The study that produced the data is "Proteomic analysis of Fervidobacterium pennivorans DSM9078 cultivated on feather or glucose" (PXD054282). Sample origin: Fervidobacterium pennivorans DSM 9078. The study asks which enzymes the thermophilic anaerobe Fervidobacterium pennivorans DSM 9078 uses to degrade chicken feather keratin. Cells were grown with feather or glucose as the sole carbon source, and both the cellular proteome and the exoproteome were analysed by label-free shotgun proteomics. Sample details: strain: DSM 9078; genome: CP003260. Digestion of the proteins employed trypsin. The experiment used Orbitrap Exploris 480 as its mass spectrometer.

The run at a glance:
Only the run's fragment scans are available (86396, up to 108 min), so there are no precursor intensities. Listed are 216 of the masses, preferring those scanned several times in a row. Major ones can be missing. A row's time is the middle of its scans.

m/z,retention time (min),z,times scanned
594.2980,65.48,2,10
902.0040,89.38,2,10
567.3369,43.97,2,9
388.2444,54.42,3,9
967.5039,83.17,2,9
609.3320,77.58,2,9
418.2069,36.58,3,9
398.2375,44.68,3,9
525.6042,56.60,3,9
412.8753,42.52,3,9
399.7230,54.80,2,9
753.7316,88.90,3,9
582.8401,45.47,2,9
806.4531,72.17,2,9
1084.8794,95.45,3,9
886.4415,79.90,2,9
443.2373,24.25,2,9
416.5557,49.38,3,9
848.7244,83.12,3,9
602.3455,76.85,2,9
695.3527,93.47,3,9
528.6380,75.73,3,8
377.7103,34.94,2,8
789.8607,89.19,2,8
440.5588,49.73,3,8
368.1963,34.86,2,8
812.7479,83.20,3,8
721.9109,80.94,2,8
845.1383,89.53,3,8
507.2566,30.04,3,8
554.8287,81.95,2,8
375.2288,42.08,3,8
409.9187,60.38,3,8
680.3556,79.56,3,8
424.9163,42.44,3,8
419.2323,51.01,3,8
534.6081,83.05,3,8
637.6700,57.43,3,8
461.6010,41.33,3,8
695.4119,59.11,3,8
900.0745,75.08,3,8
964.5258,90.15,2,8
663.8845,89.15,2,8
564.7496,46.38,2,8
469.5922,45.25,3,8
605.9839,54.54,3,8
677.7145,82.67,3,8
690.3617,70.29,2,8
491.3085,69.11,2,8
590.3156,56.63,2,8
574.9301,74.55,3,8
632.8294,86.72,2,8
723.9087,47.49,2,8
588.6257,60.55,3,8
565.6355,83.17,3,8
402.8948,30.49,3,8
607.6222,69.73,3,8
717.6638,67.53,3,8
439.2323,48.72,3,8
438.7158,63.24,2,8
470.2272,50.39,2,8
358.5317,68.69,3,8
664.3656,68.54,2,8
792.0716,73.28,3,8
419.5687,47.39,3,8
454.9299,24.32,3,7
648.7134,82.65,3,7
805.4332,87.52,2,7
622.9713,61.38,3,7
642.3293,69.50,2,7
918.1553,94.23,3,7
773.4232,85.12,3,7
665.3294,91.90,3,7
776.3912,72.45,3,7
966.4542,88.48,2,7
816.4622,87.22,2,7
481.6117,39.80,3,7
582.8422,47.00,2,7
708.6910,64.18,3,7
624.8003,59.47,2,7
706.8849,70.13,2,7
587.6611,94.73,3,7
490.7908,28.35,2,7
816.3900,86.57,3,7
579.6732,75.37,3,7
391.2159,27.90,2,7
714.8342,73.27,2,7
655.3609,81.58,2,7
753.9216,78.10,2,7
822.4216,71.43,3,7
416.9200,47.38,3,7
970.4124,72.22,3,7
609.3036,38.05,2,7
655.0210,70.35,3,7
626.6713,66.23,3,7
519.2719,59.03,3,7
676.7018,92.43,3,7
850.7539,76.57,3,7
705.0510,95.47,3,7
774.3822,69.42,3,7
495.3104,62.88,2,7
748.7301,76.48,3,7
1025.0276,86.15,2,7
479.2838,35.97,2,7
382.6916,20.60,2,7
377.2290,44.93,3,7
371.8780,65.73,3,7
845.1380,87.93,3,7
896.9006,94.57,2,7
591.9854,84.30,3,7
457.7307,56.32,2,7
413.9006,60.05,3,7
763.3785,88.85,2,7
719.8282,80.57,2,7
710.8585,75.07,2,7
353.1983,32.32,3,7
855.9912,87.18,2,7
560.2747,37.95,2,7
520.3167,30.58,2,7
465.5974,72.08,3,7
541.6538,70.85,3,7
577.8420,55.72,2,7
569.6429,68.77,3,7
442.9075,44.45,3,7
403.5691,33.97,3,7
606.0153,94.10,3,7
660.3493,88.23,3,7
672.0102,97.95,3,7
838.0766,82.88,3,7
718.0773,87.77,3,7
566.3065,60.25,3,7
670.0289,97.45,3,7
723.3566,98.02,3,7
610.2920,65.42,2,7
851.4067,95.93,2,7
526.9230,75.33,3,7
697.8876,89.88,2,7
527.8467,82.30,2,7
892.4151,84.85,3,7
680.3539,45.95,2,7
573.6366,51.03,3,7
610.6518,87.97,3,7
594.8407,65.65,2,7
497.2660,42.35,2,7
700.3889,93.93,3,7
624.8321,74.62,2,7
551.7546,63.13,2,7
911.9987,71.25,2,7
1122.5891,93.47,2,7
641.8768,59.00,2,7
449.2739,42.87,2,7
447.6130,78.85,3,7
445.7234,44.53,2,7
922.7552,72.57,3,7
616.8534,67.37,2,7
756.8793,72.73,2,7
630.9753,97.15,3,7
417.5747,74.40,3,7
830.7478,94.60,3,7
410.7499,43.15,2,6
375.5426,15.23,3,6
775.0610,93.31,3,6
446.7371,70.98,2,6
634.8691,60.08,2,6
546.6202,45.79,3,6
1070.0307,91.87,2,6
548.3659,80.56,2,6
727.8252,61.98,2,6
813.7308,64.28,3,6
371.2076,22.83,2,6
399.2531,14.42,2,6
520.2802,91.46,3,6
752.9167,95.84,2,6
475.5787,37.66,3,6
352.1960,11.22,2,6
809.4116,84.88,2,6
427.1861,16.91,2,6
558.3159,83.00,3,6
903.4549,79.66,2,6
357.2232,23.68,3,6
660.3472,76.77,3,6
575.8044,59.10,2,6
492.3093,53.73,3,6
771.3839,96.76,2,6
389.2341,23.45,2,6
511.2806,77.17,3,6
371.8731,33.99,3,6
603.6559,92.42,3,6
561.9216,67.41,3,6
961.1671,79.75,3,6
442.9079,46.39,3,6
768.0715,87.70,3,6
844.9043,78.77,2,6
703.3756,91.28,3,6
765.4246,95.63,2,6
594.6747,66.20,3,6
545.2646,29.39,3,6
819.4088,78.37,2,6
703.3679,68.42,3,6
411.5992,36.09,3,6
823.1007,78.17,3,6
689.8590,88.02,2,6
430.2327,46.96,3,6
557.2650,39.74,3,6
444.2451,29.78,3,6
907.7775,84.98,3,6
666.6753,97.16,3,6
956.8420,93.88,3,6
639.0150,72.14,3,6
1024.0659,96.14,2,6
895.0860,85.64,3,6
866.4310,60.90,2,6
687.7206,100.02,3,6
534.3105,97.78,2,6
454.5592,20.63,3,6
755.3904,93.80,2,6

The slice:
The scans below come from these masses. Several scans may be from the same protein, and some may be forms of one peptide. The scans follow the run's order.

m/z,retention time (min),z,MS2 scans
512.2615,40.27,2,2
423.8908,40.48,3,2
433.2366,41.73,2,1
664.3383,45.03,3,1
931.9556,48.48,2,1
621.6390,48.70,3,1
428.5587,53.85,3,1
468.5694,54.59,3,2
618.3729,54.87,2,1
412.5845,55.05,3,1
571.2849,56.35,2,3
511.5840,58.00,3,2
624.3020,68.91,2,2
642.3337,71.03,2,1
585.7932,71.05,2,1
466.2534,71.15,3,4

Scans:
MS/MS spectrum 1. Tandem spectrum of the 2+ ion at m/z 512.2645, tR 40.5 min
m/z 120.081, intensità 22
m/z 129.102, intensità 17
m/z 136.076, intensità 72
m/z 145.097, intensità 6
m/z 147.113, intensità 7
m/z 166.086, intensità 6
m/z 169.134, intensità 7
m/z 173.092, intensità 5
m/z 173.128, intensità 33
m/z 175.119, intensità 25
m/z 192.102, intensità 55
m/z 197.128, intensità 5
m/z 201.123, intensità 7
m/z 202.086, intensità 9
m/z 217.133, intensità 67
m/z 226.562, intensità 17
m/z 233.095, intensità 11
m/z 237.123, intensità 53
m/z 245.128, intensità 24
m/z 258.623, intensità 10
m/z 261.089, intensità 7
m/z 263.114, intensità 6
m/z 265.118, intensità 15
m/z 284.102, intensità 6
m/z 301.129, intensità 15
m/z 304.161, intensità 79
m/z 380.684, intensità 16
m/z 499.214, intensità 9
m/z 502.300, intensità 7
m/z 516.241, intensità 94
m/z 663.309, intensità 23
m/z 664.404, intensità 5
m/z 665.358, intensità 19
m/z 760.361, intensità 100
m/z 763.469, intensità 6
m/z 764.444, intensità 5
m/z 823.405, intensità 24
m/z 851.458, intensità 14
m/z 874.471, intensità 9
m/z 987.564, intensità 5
Interpreted peaks: nothing assigned
Plausible peptides: no confident match

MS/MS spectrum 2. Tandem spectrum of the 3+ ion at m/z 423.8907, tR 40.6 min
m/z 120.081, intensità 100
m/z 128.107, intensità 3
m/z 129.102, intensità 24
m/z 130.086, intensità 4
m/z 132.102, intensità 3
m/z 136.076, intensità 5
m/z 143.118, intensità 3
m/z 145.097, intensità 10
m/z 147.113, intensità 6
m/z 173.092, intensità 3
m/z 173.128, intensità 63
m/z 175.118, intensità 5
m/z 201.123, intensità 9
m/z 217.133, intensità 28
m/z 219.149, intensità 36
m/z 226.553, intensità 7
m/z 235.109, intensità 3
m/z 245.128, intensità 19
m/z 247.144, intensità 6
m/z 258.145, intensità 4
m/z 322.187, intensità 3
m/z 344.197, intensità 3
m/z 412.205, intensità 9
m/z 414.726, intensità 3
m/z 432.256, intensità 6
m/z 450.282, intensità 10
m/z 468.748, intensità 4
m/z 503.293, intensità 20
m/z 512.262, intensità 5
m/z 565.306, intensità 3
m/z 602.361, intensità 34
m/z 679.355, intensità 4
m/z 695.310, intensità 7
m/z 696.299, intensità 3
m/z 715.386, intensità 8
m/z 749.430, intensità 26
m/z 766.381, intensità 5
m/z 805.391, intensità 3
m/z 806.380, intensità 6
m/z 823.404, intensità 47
Interpreted peaks: 147.113 [y1] | 450.282 [y3] | 565.306 [y4] | 679.355 [y5] | 766.381 [y6] | 823.404 [y7] | 412.205 [y7^2+] | 468.748 [y8^2+] | 512.262 [y9^2+] | 247.144 [b2] | 129.102 [y1-18] | 130.086 [y1-17] | 217.133 [y3-17^2+] | 805.391 [y7-18] | 806.380 [y7-17] | 219.149 [a2] | 173.128 [int SI-28] | 201.123 [int SI] | 258.145 [int SIG] | 120.081 [F immonium]
Plausible peptides:
  FVSIGSNDFRK, 0.99

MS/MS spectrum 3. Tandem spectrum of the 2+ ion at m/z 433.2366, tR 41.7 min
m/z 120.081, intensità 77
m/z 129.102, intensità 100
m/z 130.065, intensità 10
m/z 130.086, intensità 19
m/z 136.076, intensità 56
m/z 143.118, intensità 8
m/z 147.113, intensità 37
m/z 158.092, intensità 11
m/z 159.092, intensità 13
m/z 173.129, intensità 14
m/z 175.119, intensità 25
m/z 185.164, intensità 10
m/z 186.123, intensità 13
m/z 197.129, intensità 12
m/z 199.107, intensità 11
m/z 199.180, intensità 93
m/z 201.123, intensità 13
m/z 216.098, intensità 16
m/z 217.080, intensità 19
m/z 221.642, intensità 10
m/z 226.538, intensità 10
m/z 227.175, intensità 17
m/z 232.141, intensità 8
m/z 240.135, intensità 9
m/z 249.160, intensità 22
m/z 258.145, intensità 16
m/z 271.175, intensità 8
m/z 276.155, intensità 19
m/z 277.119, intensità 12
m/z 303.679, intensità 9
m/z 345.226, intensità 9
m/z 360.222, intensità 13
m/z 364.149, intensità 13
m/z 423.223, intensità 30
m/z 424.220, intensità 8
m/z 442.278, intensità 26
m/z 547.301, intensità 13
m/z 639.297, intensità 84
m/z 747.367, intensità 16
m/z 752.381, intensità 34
Interpreted peaks: 147.113 [y1] | 276.155 [y2] | 423.223 [y3] | 639.297 [y5] | 752.381 [y6] | 227.175 [b2] | 129.102 [y1-18] | 130.086 [y1-17] | 258.145 [y2-18] | 199.180 [a2] | 173.129 [int LS-28] | 201.123 [int LS] | 217.080 [int SE] | 277.119 [int EF] | 364.149 [int SEF] | 120.081 [F immonium]
Plausible peptides:
  LLSEFEK, 0.65
  LISEFEK, 0.20

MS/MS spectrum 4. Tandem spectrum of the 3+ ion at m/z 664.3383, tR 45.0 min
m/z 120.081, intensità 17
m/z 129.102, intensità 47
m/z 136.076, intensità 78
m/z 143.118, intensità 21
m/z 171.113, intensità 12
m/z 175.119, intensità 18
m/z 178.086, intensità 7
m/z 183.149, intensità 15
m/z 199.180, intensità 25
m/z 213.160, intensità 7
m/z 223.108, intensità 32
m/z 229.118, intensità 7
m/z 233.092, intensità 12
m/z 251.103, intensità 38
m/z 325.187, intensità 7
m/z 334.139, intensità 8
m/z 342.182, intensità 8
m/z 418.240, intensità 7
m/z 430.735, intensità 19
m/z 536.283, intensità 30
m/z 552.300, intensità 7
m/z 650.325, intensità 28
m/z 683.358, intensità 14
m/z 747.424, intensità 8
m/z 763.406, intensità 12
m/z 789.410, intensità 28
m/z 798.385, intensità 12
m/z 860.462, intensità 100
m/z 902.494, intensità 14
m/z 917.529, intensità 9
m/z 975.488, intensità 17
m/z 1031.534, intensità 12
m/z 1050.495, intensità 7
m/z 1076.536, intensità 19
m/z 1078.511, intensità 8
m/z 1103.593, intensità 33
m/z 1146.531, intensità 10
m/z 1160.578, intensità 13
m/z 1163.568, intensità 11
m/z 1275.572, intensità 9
Interpreted peaks: 175.119 [y1] | 418.240 [y3] | 683.358 [y6] | 342.182 [y6^2+] | 798.385 [y7] | 1146.531 [y10] | 1275.572 [y11] | 120.081 [F immonium]
Plausible peptides:
  KLVEFVESNFDGAHKDR, 0.90
Probably mixed in: YSTDPINPYTR (2+, m/z 663.82): 251.103 [b2] | 536.283 [y4] | 650.325 [y5] | 763.406 [y6] | 860.462 [y7] | 975.488 [y8] | 1076.536 [y9] | 1163.568 [y10]

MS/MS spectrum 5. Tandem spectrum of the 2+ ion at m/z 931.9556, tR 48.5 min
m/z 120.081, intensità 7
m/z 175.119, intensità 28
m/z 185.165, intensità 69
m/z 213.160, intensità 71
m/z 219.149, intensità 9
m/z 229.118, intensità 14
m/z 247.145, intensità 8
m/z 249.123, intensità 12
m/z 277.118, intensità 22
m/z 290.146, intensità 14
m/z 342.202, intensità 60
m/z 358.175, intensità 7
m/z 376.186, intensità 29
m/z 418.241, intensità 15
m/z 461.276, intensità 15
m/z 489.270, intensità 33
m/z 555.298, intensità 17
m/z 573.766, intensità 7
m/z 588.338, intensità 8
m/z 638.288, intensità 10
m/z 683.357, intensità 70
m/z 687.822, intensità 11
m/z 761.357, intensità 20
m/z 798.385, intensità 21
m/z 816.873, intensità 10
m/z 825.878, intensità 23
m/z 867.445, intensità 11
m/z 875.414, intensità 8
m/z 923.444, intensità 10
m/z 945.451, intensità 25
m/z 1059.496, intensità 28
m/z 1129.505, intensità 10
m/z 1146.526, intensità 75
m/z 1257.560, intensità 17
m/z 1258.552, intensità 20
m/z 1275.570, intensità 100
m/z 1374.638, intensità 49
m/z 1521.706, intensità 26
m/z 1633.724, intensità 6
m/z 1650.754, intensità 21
Compared with scan 4, this peptide measures about 128.10 Da lighter. Recurring here: scan 4's y1, y3, y6, y7, y10 and y11.
Interpreted peaks: 175.119 [y1] | 290.146 [y2] | 418.241 [y3] | 555.298 [y4] | 683.357 [y6] | 798.385 [y7] | 945.451 [y8] | 1059.496 [y9] | 1146.526 [y10] | 573.766 [y10^2+] | 1275.570 [y11] | 638.288 [y11^2+] | 1374.638 [y12] | 687.822 [y12^2+] | 1521.706 [y13] | 761.357 [y13^2+] | 1650.754 [y14] | 825.878 [y14^2+] | 875.414 [y15^2+] | 213.160 [b2] | 342.202 [b3] | 489.270 [b4] | 588.338 [b5] | 1129.505 [y10-17] | 1257.560 [y11-18] | 1258.552 [y11-17] | 1633.724 [y14-17] | 816.873 [y14-18^2+] | 185.165 [a2] | 461.276 [a4] | 923.444 [precursor-17^2+] | 219.149 [int FV-28] | 229.118 [int VE] | 247.145 [int FV] | 249.123 [int EF-28] | 277.118 [int EF] | 358.175 [int VEF-18] | 376.186 [int VEF] | 120.081 [F immonium]
Plausible peptides:
  LVEFVESNFDGAHKDR, 0.99

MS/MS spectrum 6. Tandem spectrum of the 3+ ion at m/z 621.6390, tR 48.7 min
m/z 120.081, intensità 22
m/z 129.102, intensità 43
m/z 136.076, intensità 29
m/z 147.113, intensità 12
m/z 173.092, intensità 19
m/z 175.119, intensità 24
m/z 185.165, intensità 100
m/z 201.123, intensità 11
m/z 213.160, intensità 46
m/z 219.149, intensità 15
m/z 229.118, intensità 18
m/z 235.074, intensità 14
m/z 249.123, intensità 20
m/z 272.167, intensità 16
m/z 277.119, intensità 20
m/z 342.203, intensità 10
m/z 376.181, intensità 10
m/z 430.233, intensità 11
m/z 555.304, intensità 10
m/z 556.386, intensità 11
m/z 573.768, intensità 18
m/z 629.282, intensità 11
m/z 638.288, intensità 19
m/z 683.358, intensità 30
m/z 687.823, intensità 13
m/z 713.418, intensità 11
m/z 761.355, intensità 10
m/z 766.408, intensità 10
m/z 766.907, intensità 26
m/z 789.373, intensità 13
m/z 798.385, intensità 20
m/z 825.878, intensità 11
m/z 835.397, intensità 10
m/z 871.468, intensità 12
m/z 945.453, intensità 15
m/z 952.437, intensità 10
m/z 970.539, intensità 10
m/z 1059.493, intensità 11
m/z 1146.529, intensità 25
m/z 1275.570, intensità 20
Same neutral mass as scan 5, in a different charge state and at about the same time. The peaks in common include scan 5's y9, y10, y10^2+, y11, y11^2+, y12^2+, y13^2+ and y14^2+.
Interpreted peaks: 175.119 [y1] | 555.304 [y4] | 683.358 [y6] | 798.385 [y7] | 945.453 [y8] | 1059.493 [y9] | 1146.529 [y10] | 573.768 [y10^2+] | 1275.570 [y11] | 638.288 [y11^2+] | 687.823 [y12^2+] | 761.355 [y13^2+] | 825.878 [y14^2+] | 213.160 [b2] | 342.203 [b3] | 629.282 [y11-18^2+] | 185.165 [a2] | 201.123 [int VE-28] | 229.118 [int VE] | 249.123 [int EF-28] | 277.119 [int EF] | 120.081 [F immonium]
Plausible peptides:
  LVEFVESNFDGAHKDR, 0.99

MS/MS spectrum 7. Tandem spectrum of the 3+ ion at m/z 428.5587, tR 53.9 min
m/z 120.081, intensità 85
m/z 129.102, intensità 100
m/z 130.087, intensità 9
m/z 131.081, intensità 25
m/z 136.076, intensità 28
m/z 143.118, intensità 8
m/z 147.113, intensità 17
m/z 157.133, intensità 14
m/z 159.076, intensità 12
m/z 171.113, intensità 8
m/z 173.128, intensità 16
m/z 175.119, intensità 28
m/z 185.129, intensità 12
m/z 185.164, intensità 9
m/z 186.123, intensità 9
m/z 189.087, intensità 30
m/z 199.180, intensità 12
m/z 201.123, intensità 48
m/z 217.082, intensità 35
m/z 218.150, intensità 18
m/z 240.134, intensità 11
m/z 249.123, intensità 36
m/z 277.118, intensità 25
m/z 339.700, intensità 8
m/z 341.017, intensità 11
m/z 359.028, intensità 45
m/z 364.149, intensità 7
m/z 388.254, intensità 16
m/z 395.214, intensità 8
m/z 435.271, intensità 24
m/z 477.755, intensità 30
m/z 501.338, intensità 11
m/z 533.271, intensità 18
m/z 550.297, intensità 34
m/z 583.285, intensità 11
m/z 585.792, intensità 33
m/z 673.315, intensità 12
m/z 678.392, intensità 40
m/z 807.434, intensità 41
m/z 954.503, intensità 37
Interpreted peaks: 175.119 [y1] | 435.271 [y3] | 550.297 [y4] | 678.392 [y5] | 339.700 [y5^2+] | 807.434 [y6] | 954.503 [y7] | 477.755 [y7^2+] | 585.792 [y9^2+] | 201.123 [b2] | 533.271 [y4-17] | 395.214 [y6-18^2+] | 173.128 [a2] | 189.087 [int SE-28] | 217.082 [int SE] | 249.123 [int EF-28] | 277.118 [int EF] | 364.149 [int SEF] | 120.081 [F immonium]
Plausible peptides:
  LSEFEKDFIR, 0.99

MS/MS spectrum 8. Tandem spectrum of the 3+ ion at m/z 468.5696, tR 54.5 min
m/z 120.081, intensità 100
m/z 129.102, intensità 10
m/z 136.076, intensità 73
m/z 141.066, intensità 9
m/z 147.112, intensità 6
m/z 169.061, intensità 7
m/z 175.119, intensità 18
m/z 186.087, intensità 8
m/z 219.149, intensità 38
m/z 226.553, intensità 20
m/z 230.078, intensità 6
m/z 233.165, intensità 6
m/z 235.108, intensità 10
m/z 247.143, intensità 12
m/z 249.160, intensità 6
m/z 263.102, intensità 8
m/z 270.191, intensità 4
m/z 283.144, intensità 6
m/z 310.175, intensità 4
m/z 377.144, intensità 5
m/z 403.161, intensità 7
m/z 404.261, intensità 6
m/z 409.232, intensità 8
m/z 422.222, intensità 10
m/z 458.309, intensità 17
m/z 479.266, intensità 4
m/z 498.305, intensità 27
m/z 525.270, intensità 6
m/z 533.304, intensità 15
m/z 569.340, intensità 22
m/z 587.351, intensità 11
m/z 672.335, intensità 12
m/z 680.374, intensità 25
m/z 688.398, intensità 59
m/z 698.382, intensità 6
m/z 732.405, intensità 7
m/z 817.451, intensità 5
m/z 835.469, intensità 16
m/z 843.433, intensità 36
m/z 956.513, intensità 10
Interpreted peaks: 175.119 [y1] | 404.261 [y3] | 533.304 [y4] | 680.374 [y5] | 843.433 [y6] | 422.222 [y6^2+] | 956.513 [y7] | 186.087 [b2] | 169.061 [b2-17] | 230.078 [int ND] | 235.108 [int DF-28] | 263.102 [int DF] | 377.144 [int NDF] | 120.081 [F immonium] | 136.076 [Y immonium]
Plausible peptides:
  ANDFIYFETKR, 0.99

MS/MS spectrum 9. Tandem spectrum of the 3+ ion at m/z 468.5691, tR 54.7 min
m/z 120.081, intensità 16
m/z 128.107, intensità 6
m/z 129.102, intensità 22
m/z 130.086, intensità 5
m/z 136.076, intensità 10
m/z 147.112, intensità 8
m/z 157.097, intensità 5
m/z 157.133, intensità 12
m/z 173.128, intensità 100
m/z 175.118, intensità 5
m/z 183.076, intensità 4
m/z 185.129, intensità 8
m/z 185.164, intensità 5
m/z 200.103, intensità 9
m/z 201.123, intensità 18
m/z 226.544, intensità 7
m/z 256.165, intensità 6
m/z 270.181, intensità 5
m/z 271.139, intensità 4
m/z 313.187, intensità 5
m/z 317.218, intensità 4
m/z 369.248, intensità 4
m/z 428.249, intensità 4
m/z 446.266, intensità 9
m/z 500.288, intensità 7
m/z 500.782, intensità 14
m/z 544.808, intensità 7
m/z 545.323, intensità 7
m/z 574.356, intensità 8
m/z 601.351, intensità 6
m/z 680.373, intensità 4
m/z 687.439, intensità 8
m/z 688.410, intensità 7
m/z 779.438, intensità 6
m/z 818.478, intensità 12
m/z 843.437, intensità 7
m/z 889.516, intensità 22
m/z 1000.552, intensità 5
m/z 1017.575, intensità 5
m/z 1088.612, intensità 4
The same precursor as scan 8 and at about the same time. The peaks in common include that scan's y1, y5 and y6.
Interpreted peaks: 175.118 [y1] | 680.373 [y5] | 843.437 [y6] | 120.081 [F immonium] | 136.076 [Y immonium]
Plausible peptides:
  ANDFIYFETKR, 0.60

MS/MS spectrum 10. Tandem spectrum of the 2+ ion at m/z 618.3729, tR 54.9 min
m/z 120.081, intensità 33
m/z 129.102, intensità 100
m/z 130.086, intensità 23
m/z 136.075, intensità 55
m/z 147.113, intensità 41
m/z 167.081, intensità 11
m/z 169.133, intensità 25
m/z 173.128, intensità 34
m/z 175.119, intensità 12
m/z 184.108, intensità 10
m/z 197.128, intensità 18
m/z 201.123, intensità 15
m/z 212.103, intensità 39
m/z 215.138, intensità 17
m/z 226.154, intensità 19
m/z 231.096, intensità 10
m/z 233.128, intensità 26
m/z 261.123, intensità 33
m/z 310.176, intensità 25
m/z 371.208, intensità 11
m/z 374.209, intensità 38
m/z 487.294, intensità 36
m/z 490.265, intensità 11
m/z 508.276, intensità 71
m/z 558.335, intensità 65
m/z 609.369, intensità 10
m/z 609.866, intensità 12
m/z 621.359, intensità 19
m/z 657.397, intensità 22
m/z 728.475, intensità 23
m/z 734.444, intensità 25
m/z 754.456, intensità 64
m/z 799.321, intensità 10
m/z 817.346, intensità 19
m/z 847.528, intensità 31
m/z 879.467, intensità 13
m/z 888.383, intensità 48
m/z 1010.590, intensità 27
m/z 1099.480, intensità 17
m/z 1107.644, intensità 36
Interpreted peaks: 147.113 [y1] | 310.176 [y2] | 508.276 [y4] | 621.359 [y5] | 734.444 [y6] | 847.528 [y7] | 1010.590 [y8] | 1107.644 [y9] | 226.154 [b2] | 728.475 [b6] | 129.102 [y1-18] | 130.086 [y1-17] | 490.265 [y4-18] | 371.208 [b3-18] | 609.369 [precursor-18^2+] | 374.209 [int PYI] | 487.294 [int PYIL] | 136.075 [Y immonium] | 609.866 [precursor-18^2+ isotope]
Plausible peptides:
  KPYILLPTYK, 0.99
Probably mixed in: TGEHGSTFAPNPVALAAGR (3+, m/z 618.31): 175.119 [y1] | 558.335 [y6] | 754.456 [y8] | 817.346 [b8] | 888.383 [b9] | 1099.480 [b11]

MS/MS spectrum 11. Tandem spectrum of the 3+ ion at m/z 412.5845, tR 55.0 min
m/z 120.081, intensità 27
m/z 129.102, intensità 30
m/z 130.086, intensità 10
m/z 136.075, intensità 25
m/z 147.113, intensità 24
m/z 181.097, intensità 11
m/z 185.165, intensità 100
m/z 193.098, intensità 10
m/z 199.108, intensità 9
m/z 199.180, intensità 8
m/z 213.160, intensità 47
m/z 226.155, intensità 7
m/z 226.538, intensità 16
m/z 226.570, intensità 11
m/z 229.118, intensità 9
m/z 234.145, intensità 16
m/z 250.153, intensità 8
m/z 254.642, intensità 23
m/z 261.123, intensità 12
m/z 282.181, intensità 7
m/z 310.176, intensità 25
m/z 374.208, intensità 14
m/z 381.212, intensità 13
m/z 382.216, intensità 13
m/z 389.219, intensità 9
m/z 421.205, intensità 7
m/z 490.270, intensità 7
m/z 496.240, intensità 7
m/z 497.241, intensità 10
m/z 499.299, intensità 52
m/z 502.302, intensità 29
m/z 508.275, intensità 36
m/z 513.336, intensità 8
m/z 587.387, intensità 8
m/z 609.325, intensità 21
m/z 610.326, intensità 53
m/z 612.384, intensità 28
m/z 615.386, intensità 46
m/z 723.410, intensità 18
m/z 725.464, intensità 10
Same neutral mass as scan 10, at another charge and at about the same time. Shared peaks include scan 10's b2, y1, y2 and y4.
Interpreted peaks: 147.113 [y1] | 310.176 [y2] | 508.275 [y4] | 254.642 [y4^2+] | 226.155 [b2] | 389.219 [b3] | 502.302 [b4] | 615.386 [b5] | 129.102 [y1-18] | 130.086 [y1-17] | 490.270 [y4-18] | 587.387 [a5] | 374.208 [int PYI] | 136.075 [Y immonium]
Plausible peptides:
  KPYILLPTYK, 0.99

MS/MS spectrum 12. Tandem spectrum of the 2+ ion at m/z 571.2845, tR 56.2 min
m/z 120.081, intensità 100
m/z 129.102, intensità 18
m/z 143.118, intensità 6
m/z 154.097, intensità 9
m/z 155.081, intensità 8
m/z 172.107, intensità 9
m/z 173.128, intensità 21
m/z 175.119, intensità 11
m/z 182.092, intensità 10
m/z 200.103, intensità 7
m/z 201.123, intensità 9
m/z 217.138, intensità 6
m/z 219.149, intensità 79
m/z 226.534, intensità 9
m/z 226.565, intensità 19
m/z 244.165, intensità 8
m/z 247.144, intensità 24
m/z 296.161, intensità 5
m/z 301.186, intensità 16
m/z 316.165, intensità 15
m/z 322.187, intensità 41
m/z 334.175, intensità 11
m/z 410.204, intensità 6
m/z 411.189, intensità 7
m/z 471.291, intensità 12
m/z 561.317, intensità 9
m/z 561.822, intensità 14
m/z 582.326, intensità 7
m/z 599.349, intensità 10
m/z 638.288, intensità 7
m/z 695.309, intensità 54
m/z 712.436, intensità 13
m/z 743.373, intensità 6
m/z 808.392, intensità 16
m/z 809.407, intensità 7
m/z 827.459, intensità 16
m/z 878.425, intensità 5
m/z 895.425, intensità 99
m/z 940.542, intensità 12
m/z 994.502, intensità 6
Against scan 2, this peptide measures about 128.10 Da lighter. The peaks in common include scan 2's b2. Moved by the same mass: that scan's y3 to 322.187 (y2 here), y6 to 638.288 (y5 here), y7 to 695.309 (y6 here).
Interpreted peaks: 175.119 [y1] | 322.187 [y2] | 638.288 [y5] | 695.309 [y6] | 808.392 [y7] | 895.425 [y8] | 994.502 [y9] | 247.144 [b2] | 334.175 [b3] | 316.165 [b3-18] | 219.149 [a2] | 173.128 [int SI-28] | 201.123 [int SI] | 120.081 [F immonium]
Plausible peptides:
  FVSIGSNDFR, 0.99
Probably mixed in: QALDIQGLGPK (2+, m/z 570.32): 200.103 [b2] | 244.165 [y2] | 301.186 [y3] | 471.291 [y5] | 599.349 [y6] | 712.436 [y7] | 827.459 [y8] | 940.542 [y9]

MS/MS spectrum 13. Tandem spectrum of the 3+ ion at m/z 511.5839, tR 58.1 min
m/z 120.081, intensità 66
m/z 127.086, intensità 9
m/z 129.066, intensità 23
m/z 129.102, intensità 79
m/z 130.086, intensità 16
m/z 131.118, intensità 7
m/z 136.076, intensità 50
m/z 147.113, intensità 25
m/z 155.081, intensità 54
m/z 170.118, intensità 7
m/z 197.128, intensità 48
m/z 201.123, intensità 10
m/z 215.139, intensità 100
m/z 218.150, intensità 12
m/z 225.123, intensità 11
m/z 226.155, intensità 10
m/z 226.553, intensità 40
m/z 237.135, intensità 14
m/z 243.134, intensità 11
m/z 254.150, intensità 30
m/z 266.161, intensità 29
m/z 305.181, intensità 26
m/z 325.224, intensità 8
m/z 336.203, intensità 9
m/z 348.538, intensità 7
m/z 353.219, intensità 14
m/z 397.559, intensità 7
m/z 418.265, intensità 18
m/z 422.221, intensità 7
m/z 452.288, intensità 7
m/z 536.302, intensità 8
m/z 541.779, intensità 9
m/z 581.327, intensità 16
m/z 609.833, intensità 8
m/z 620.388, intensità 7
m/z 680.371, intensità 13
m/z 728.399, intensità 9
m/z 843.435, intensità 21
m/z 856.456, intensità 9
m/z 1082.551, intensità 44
Against scan 8, this peptide measures about 129.04 Da heavier. Shared peaks include scan 8's y5, y6 and y6^2+.
Interpreted peaks: 680.371 [y5] | 843.435 [y6] | 422.221 [y6^2+] | 120.081 [F immonium] | 136.076 [Y immonium]
Plausible peptides:
  EANDFIYFETKR, 0.60
  SYIKVSDNGFGMSK, 0.05

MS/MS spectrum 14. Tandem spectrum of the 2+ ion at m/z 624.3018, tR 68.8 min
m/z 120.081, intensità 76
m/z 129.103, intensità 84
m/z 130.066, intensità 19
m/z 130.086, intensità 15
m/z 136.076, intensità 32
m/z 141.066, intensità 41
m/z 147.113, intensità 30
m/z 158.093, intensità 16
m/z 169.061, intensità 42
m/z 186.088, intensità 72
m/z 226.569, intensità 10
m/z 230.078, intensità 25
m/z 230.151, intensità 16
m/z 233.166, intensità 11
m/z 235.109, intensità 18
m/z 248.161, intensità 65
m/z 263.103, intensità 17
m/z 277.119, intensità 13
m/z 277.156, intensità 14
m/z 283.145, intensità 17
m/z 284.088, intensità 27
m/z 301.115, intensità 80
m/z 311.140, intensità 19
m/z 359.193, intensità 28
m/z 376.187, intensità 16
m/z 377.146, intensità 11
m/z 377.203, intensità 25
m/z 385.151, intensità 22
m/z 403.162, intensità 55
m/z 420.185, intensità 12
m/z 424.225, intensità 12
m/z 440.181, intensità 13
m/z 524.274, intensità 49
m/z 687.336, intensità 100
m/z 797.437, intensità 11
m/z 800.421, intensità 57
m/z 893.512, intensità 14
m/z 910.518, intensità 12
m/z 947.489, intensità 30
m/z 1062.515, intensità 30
Compared with scan 8, this peptide measures about 156.10 Da lighter. Recurring here: that scan's b2. Shifted by that mass: that scan's y3 to 248.161 (y2 here), y4 to 377.203 (y3 here), y5 to 524.274 (y4 here), y6 to 687.336 (y5 here), y7 to 800.421 (y6 here).
Interpreted peaks: 147.113 [y1] | 248.161 [y2] | 377.203 [y3] | 524.274 [y4] | 687.336 [y5] | 800.421 [y6] | 947.489 [y7] | 1062.515 [y8] | 186.088 [b2] | 301.115 [b3] | 129.103 [y1-18] | 130.086 [y1-17] | 230.151 [y2-18] | 359.193 [y3-18] | 169.061 [b2-17] | 284.088 [b3-17] | 158.093 [a2] | 230.078 [int ND] | 235.109 [int DF-28] | 263.103 [int DF] | 277.119 [int FE] | 277.156 [int IY] | 283.145 [int YF-28] | 311.140 [int YF] | 376.187 [int DFI] | 377.146 [int NDF] | 424.225 [int FIY] | 440.181 [int YFE] | 120.081 [F immonium] | 136.076 [Y immonium]
Plausible peptides:
  ANDFIYFETK, 0.99

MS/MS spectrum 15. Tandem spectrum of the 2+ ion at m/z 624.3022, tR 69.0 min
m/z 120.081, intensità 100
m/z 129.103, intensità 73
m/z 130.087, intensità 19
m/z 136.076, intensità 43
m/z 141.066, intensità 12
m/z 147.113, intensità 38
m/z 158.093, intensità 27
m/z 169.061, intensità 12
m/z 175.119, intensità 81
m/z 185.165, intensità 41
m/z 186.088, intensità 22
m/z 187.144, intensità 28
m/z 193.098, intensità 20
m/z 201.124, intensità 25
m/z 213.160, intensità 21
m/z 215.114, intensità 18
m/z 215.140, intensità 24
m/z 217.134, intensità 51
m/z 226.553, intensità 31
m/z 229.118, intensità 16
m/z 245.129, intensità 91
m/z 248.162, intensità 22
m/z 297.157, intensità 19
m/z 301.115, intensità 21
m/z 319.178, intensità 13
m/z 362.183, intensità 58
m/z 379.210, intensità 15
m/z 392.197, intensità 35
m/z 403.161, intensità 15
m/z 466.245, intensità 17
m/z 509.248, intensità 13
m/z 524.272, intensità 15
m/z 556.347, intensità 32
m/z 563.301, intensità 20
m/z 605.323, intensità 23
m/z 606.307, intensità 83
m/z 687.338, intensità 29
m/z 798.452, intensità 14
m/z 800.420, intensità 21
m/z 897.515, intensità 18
The same precursor as scan 14 and at about the same time. Recurring here: that scan's b2, b3, y1, y2, y4, y5 and y6.
Interpreted peaks: 147.113 [y1] | 248.162 [y2] | 524.272 [y4] | 687.338 [y5] | 800.420 [y6] | 186.088 [b2] | 301.115 [b3] | 129.103 [y1-18] | 130.087 [y1-17] | 392.197 [y6-17^2+] | 169.061 [b2-17] | 158.093 [a2] | 120.081 [F immonium] | 136.076 [Y immonium]
Plausible peptides:
  ANDFIYFETK, 0.99

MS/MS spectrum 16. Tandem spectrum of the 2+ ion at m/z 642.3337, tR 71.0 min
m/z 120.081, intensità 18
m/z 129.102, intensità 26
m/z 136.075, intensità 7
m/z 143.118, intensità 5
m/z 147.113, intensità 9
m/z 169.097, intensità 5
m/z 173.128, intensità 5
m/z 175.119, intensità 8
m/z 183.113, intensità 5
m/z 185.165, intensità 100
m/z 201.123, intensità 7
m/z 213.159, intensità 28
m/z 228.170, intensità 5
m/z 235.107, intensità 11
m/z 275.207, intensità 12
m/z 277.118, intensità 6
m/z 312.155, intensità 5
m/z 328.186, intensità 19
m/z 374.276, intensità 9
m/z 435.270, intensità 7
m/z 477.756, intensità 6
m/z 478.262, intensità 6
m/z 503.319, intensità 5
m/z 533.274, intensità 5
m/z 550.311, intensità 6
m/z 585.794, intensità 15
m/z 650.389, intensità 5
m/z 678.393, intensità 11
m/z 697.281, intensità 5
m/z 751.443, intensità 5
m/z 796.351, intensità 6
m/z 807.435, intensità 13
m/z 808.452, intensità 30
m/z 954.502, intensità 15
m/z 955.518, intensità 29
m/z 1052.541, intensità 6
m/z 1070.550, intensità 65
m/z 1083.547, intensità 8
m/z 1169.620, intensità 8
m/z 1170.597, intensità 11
Same neutral mass as scan 7, at another charge, but 17 min later. Recurring here: that scan's b2, y1, y3, y5, y6, y7, y7^2+ and y9^2+.
Interpreted peaks: 175.119 [y1] | 435.270 [y3] | 678.393 [y5] | 807.435 [y6] | 954.502 [y7] | 477.756 [y7^2+] | 1083.547 [y8] | 585.794 [y9^2+] | 201.123 [b2] | 533.274 [y4-17] | 183.113 [b2-18] | 312.155 [b3-18] | 173.128 [a2] | 120.081 [F immonium] | 478.262 [y7^2+ isotope]
Plausible peptides:
  LSEFEKDFIR, 0.99

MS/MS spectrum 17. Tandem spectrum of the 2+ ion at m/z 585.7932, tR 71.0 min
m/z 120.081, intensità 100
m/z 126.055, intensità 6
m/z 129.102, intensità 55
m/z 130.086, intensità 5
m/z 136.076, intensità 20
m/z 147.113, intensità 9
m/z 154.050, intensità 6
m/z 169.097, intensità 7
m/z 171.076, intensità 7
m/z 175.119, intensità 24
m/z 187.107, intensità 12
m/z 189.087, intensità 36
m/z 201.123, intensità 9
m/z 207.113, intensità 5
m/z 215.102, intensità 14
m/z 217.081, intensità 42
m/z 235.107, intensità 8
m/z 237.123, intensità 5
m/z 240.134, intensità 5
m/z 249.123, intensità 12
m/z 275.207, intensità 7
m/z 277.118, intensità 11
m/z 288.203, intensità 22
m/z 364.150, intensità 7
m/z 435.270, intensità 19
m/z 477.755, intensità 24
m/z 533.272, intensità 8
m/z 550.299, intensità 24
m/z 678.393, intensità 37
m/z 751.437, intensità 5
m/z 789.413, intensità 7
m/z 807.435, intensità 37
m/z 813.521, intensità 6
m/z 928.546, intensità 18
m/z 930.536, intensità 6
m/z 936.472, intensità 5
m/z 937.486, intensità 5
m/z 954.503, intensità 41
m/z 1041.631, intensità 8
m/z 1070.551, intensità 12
Compared with scan 16, the neutral mass is about 113.08 Da lighter. The peaks in common include scan 16's y1, y3, y5, y6, y7 and y7^2+.
Interpreted peaks: 175.119 [y1] | 288.203 [y2] | 435.270 [y3] | 550.299 [y4] | 678.393 [y5] | 807.435 [y6] | 954.503 [y7] | 477.755 [y7^2+] | 217.081 [b2] | 364.150 [b3] | 533.272 [y4-17] | 189.087 [a2] | 249.123 [int EF-28] | 277.118 [int EF] | 120.081 [F immonium]
Plausible peptides:
  SEFEKDFIR, 0.99

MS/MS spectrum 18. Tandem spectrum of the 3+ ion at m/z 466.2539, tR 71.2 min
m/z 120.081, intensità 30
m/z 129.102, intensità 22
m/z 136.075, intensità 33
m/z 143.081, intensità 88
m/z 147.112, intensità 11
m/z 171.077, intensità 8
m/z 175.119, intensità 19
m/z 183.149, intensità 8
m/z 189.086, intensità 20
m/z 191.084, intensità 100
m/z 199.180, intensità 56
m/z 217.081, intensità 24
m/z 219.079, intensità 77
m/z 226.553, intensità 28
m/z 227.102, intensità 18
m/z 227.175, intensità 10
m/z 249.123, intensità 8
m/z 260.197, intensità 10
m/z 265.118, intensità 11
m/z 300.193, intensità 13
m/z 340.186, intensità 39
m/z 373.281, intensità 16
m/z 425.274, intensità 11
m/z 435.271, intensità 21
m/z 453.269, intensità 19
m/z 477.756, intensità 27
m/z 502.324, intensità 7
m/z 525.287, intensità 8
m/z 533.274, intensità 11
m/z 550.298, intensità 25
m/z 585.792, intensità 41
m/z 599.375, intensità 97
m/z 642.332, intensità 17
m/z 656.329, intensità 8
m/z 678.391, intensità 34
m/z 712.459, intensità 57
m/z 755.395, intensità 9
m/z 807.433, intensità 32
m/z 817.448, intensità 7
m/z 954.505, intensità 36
Relative to scan 7, the neutral mass is about 113.09 Da heavier. Shared peaks include that scan's y1, y3, y4, y5, y6, y7, y7^2+ and y9^2+.
Interpreted peaks: 175.119 [y1] | 435.271 [y3] | 550.298 [y4] | 678.391 [y5] | 807.433 [y6] | 954.505 [y7] | 477.756 [y7^2+] | 585.792 [y9^2+] | 642.332 [y10^2+] | 227.175 [b2] | 533.274 [y4-17] | 199.180 [a2] | 120.081 [F immonium]
Plausible peptides:
  LLSEFEKDFIR, 0.99
Probably mixed in: SMLPELLK (2+, m/z 465.77): 147.112 [y1] | 219.079 [b2] | 260.197 [y2] | 373.281 [y3] | 502.324 [y4] | 599.375 [y5] | 712.459 [y6]

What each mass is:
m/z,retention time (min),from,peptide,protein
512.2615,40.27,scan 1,unassigned,-
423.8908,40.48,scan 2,FVSIGSNDFRK,Uncharacterized protein (H9U9H3)
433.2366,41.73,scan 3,LLSEFEK (I or L uncertain),Uncharacterized protein (H9U9H3)
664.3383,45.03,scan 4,KLVEFVESNFDGAHKDR,Uncharacterized protein (H9U9H3)
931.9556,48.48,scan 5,LVEFVESNFDGAHKDR,Uncharacterized protein (H9U9H3)
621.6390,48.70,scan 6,LVEFVESNFDGAHKDR,Uncharacterized protein (H9U9H3)
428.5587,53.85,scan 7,LSEFEKDFIR,Uncharacterized protein (H9U9H3)
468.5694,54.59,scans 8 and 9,ANDFIYFETKR,Uncharacterized protein (H9U9H3)
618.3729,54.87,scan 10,KPYILLPTYK,Uncharacterized protein (H9U9H3)
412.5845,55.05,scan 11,KPYILLPTYK,Uncharacterized protein (H9U9H3)
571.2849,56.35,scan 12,FVSIGSNDFR,Uncharacterized protein (H9U9H3)
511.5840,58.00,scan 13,EANDFIYFETKR (uncertain),"Uncharacterized protein (H9U9H3), if the peptide is right"
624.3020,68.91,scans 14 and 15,ANDFIYFETK,Uncharacterized protein (H9U9H3)
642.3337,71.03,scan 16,LSEFEKDFIR,Uncharacterized protein (H9U9H3)
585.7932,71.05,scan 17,SEFEKDFIR,Uncharacterized protein (H9U9H3)
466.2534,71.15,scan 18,LLSEFEKDFIR,Uncharacterized protein (H9U9H3)

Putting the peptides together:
- Scans 2, 3, 4, 5, 6, 7, 8, 10, 11, 12, 14, 15, 16, 17 and 18: 11 peptides of Uncharacterized protein (Ferpe_0003, H9U9H3). These scans cover residues 459-469, 476-514 and 525-534 of its 625 residues. Scans 9 and 13 may belong here too.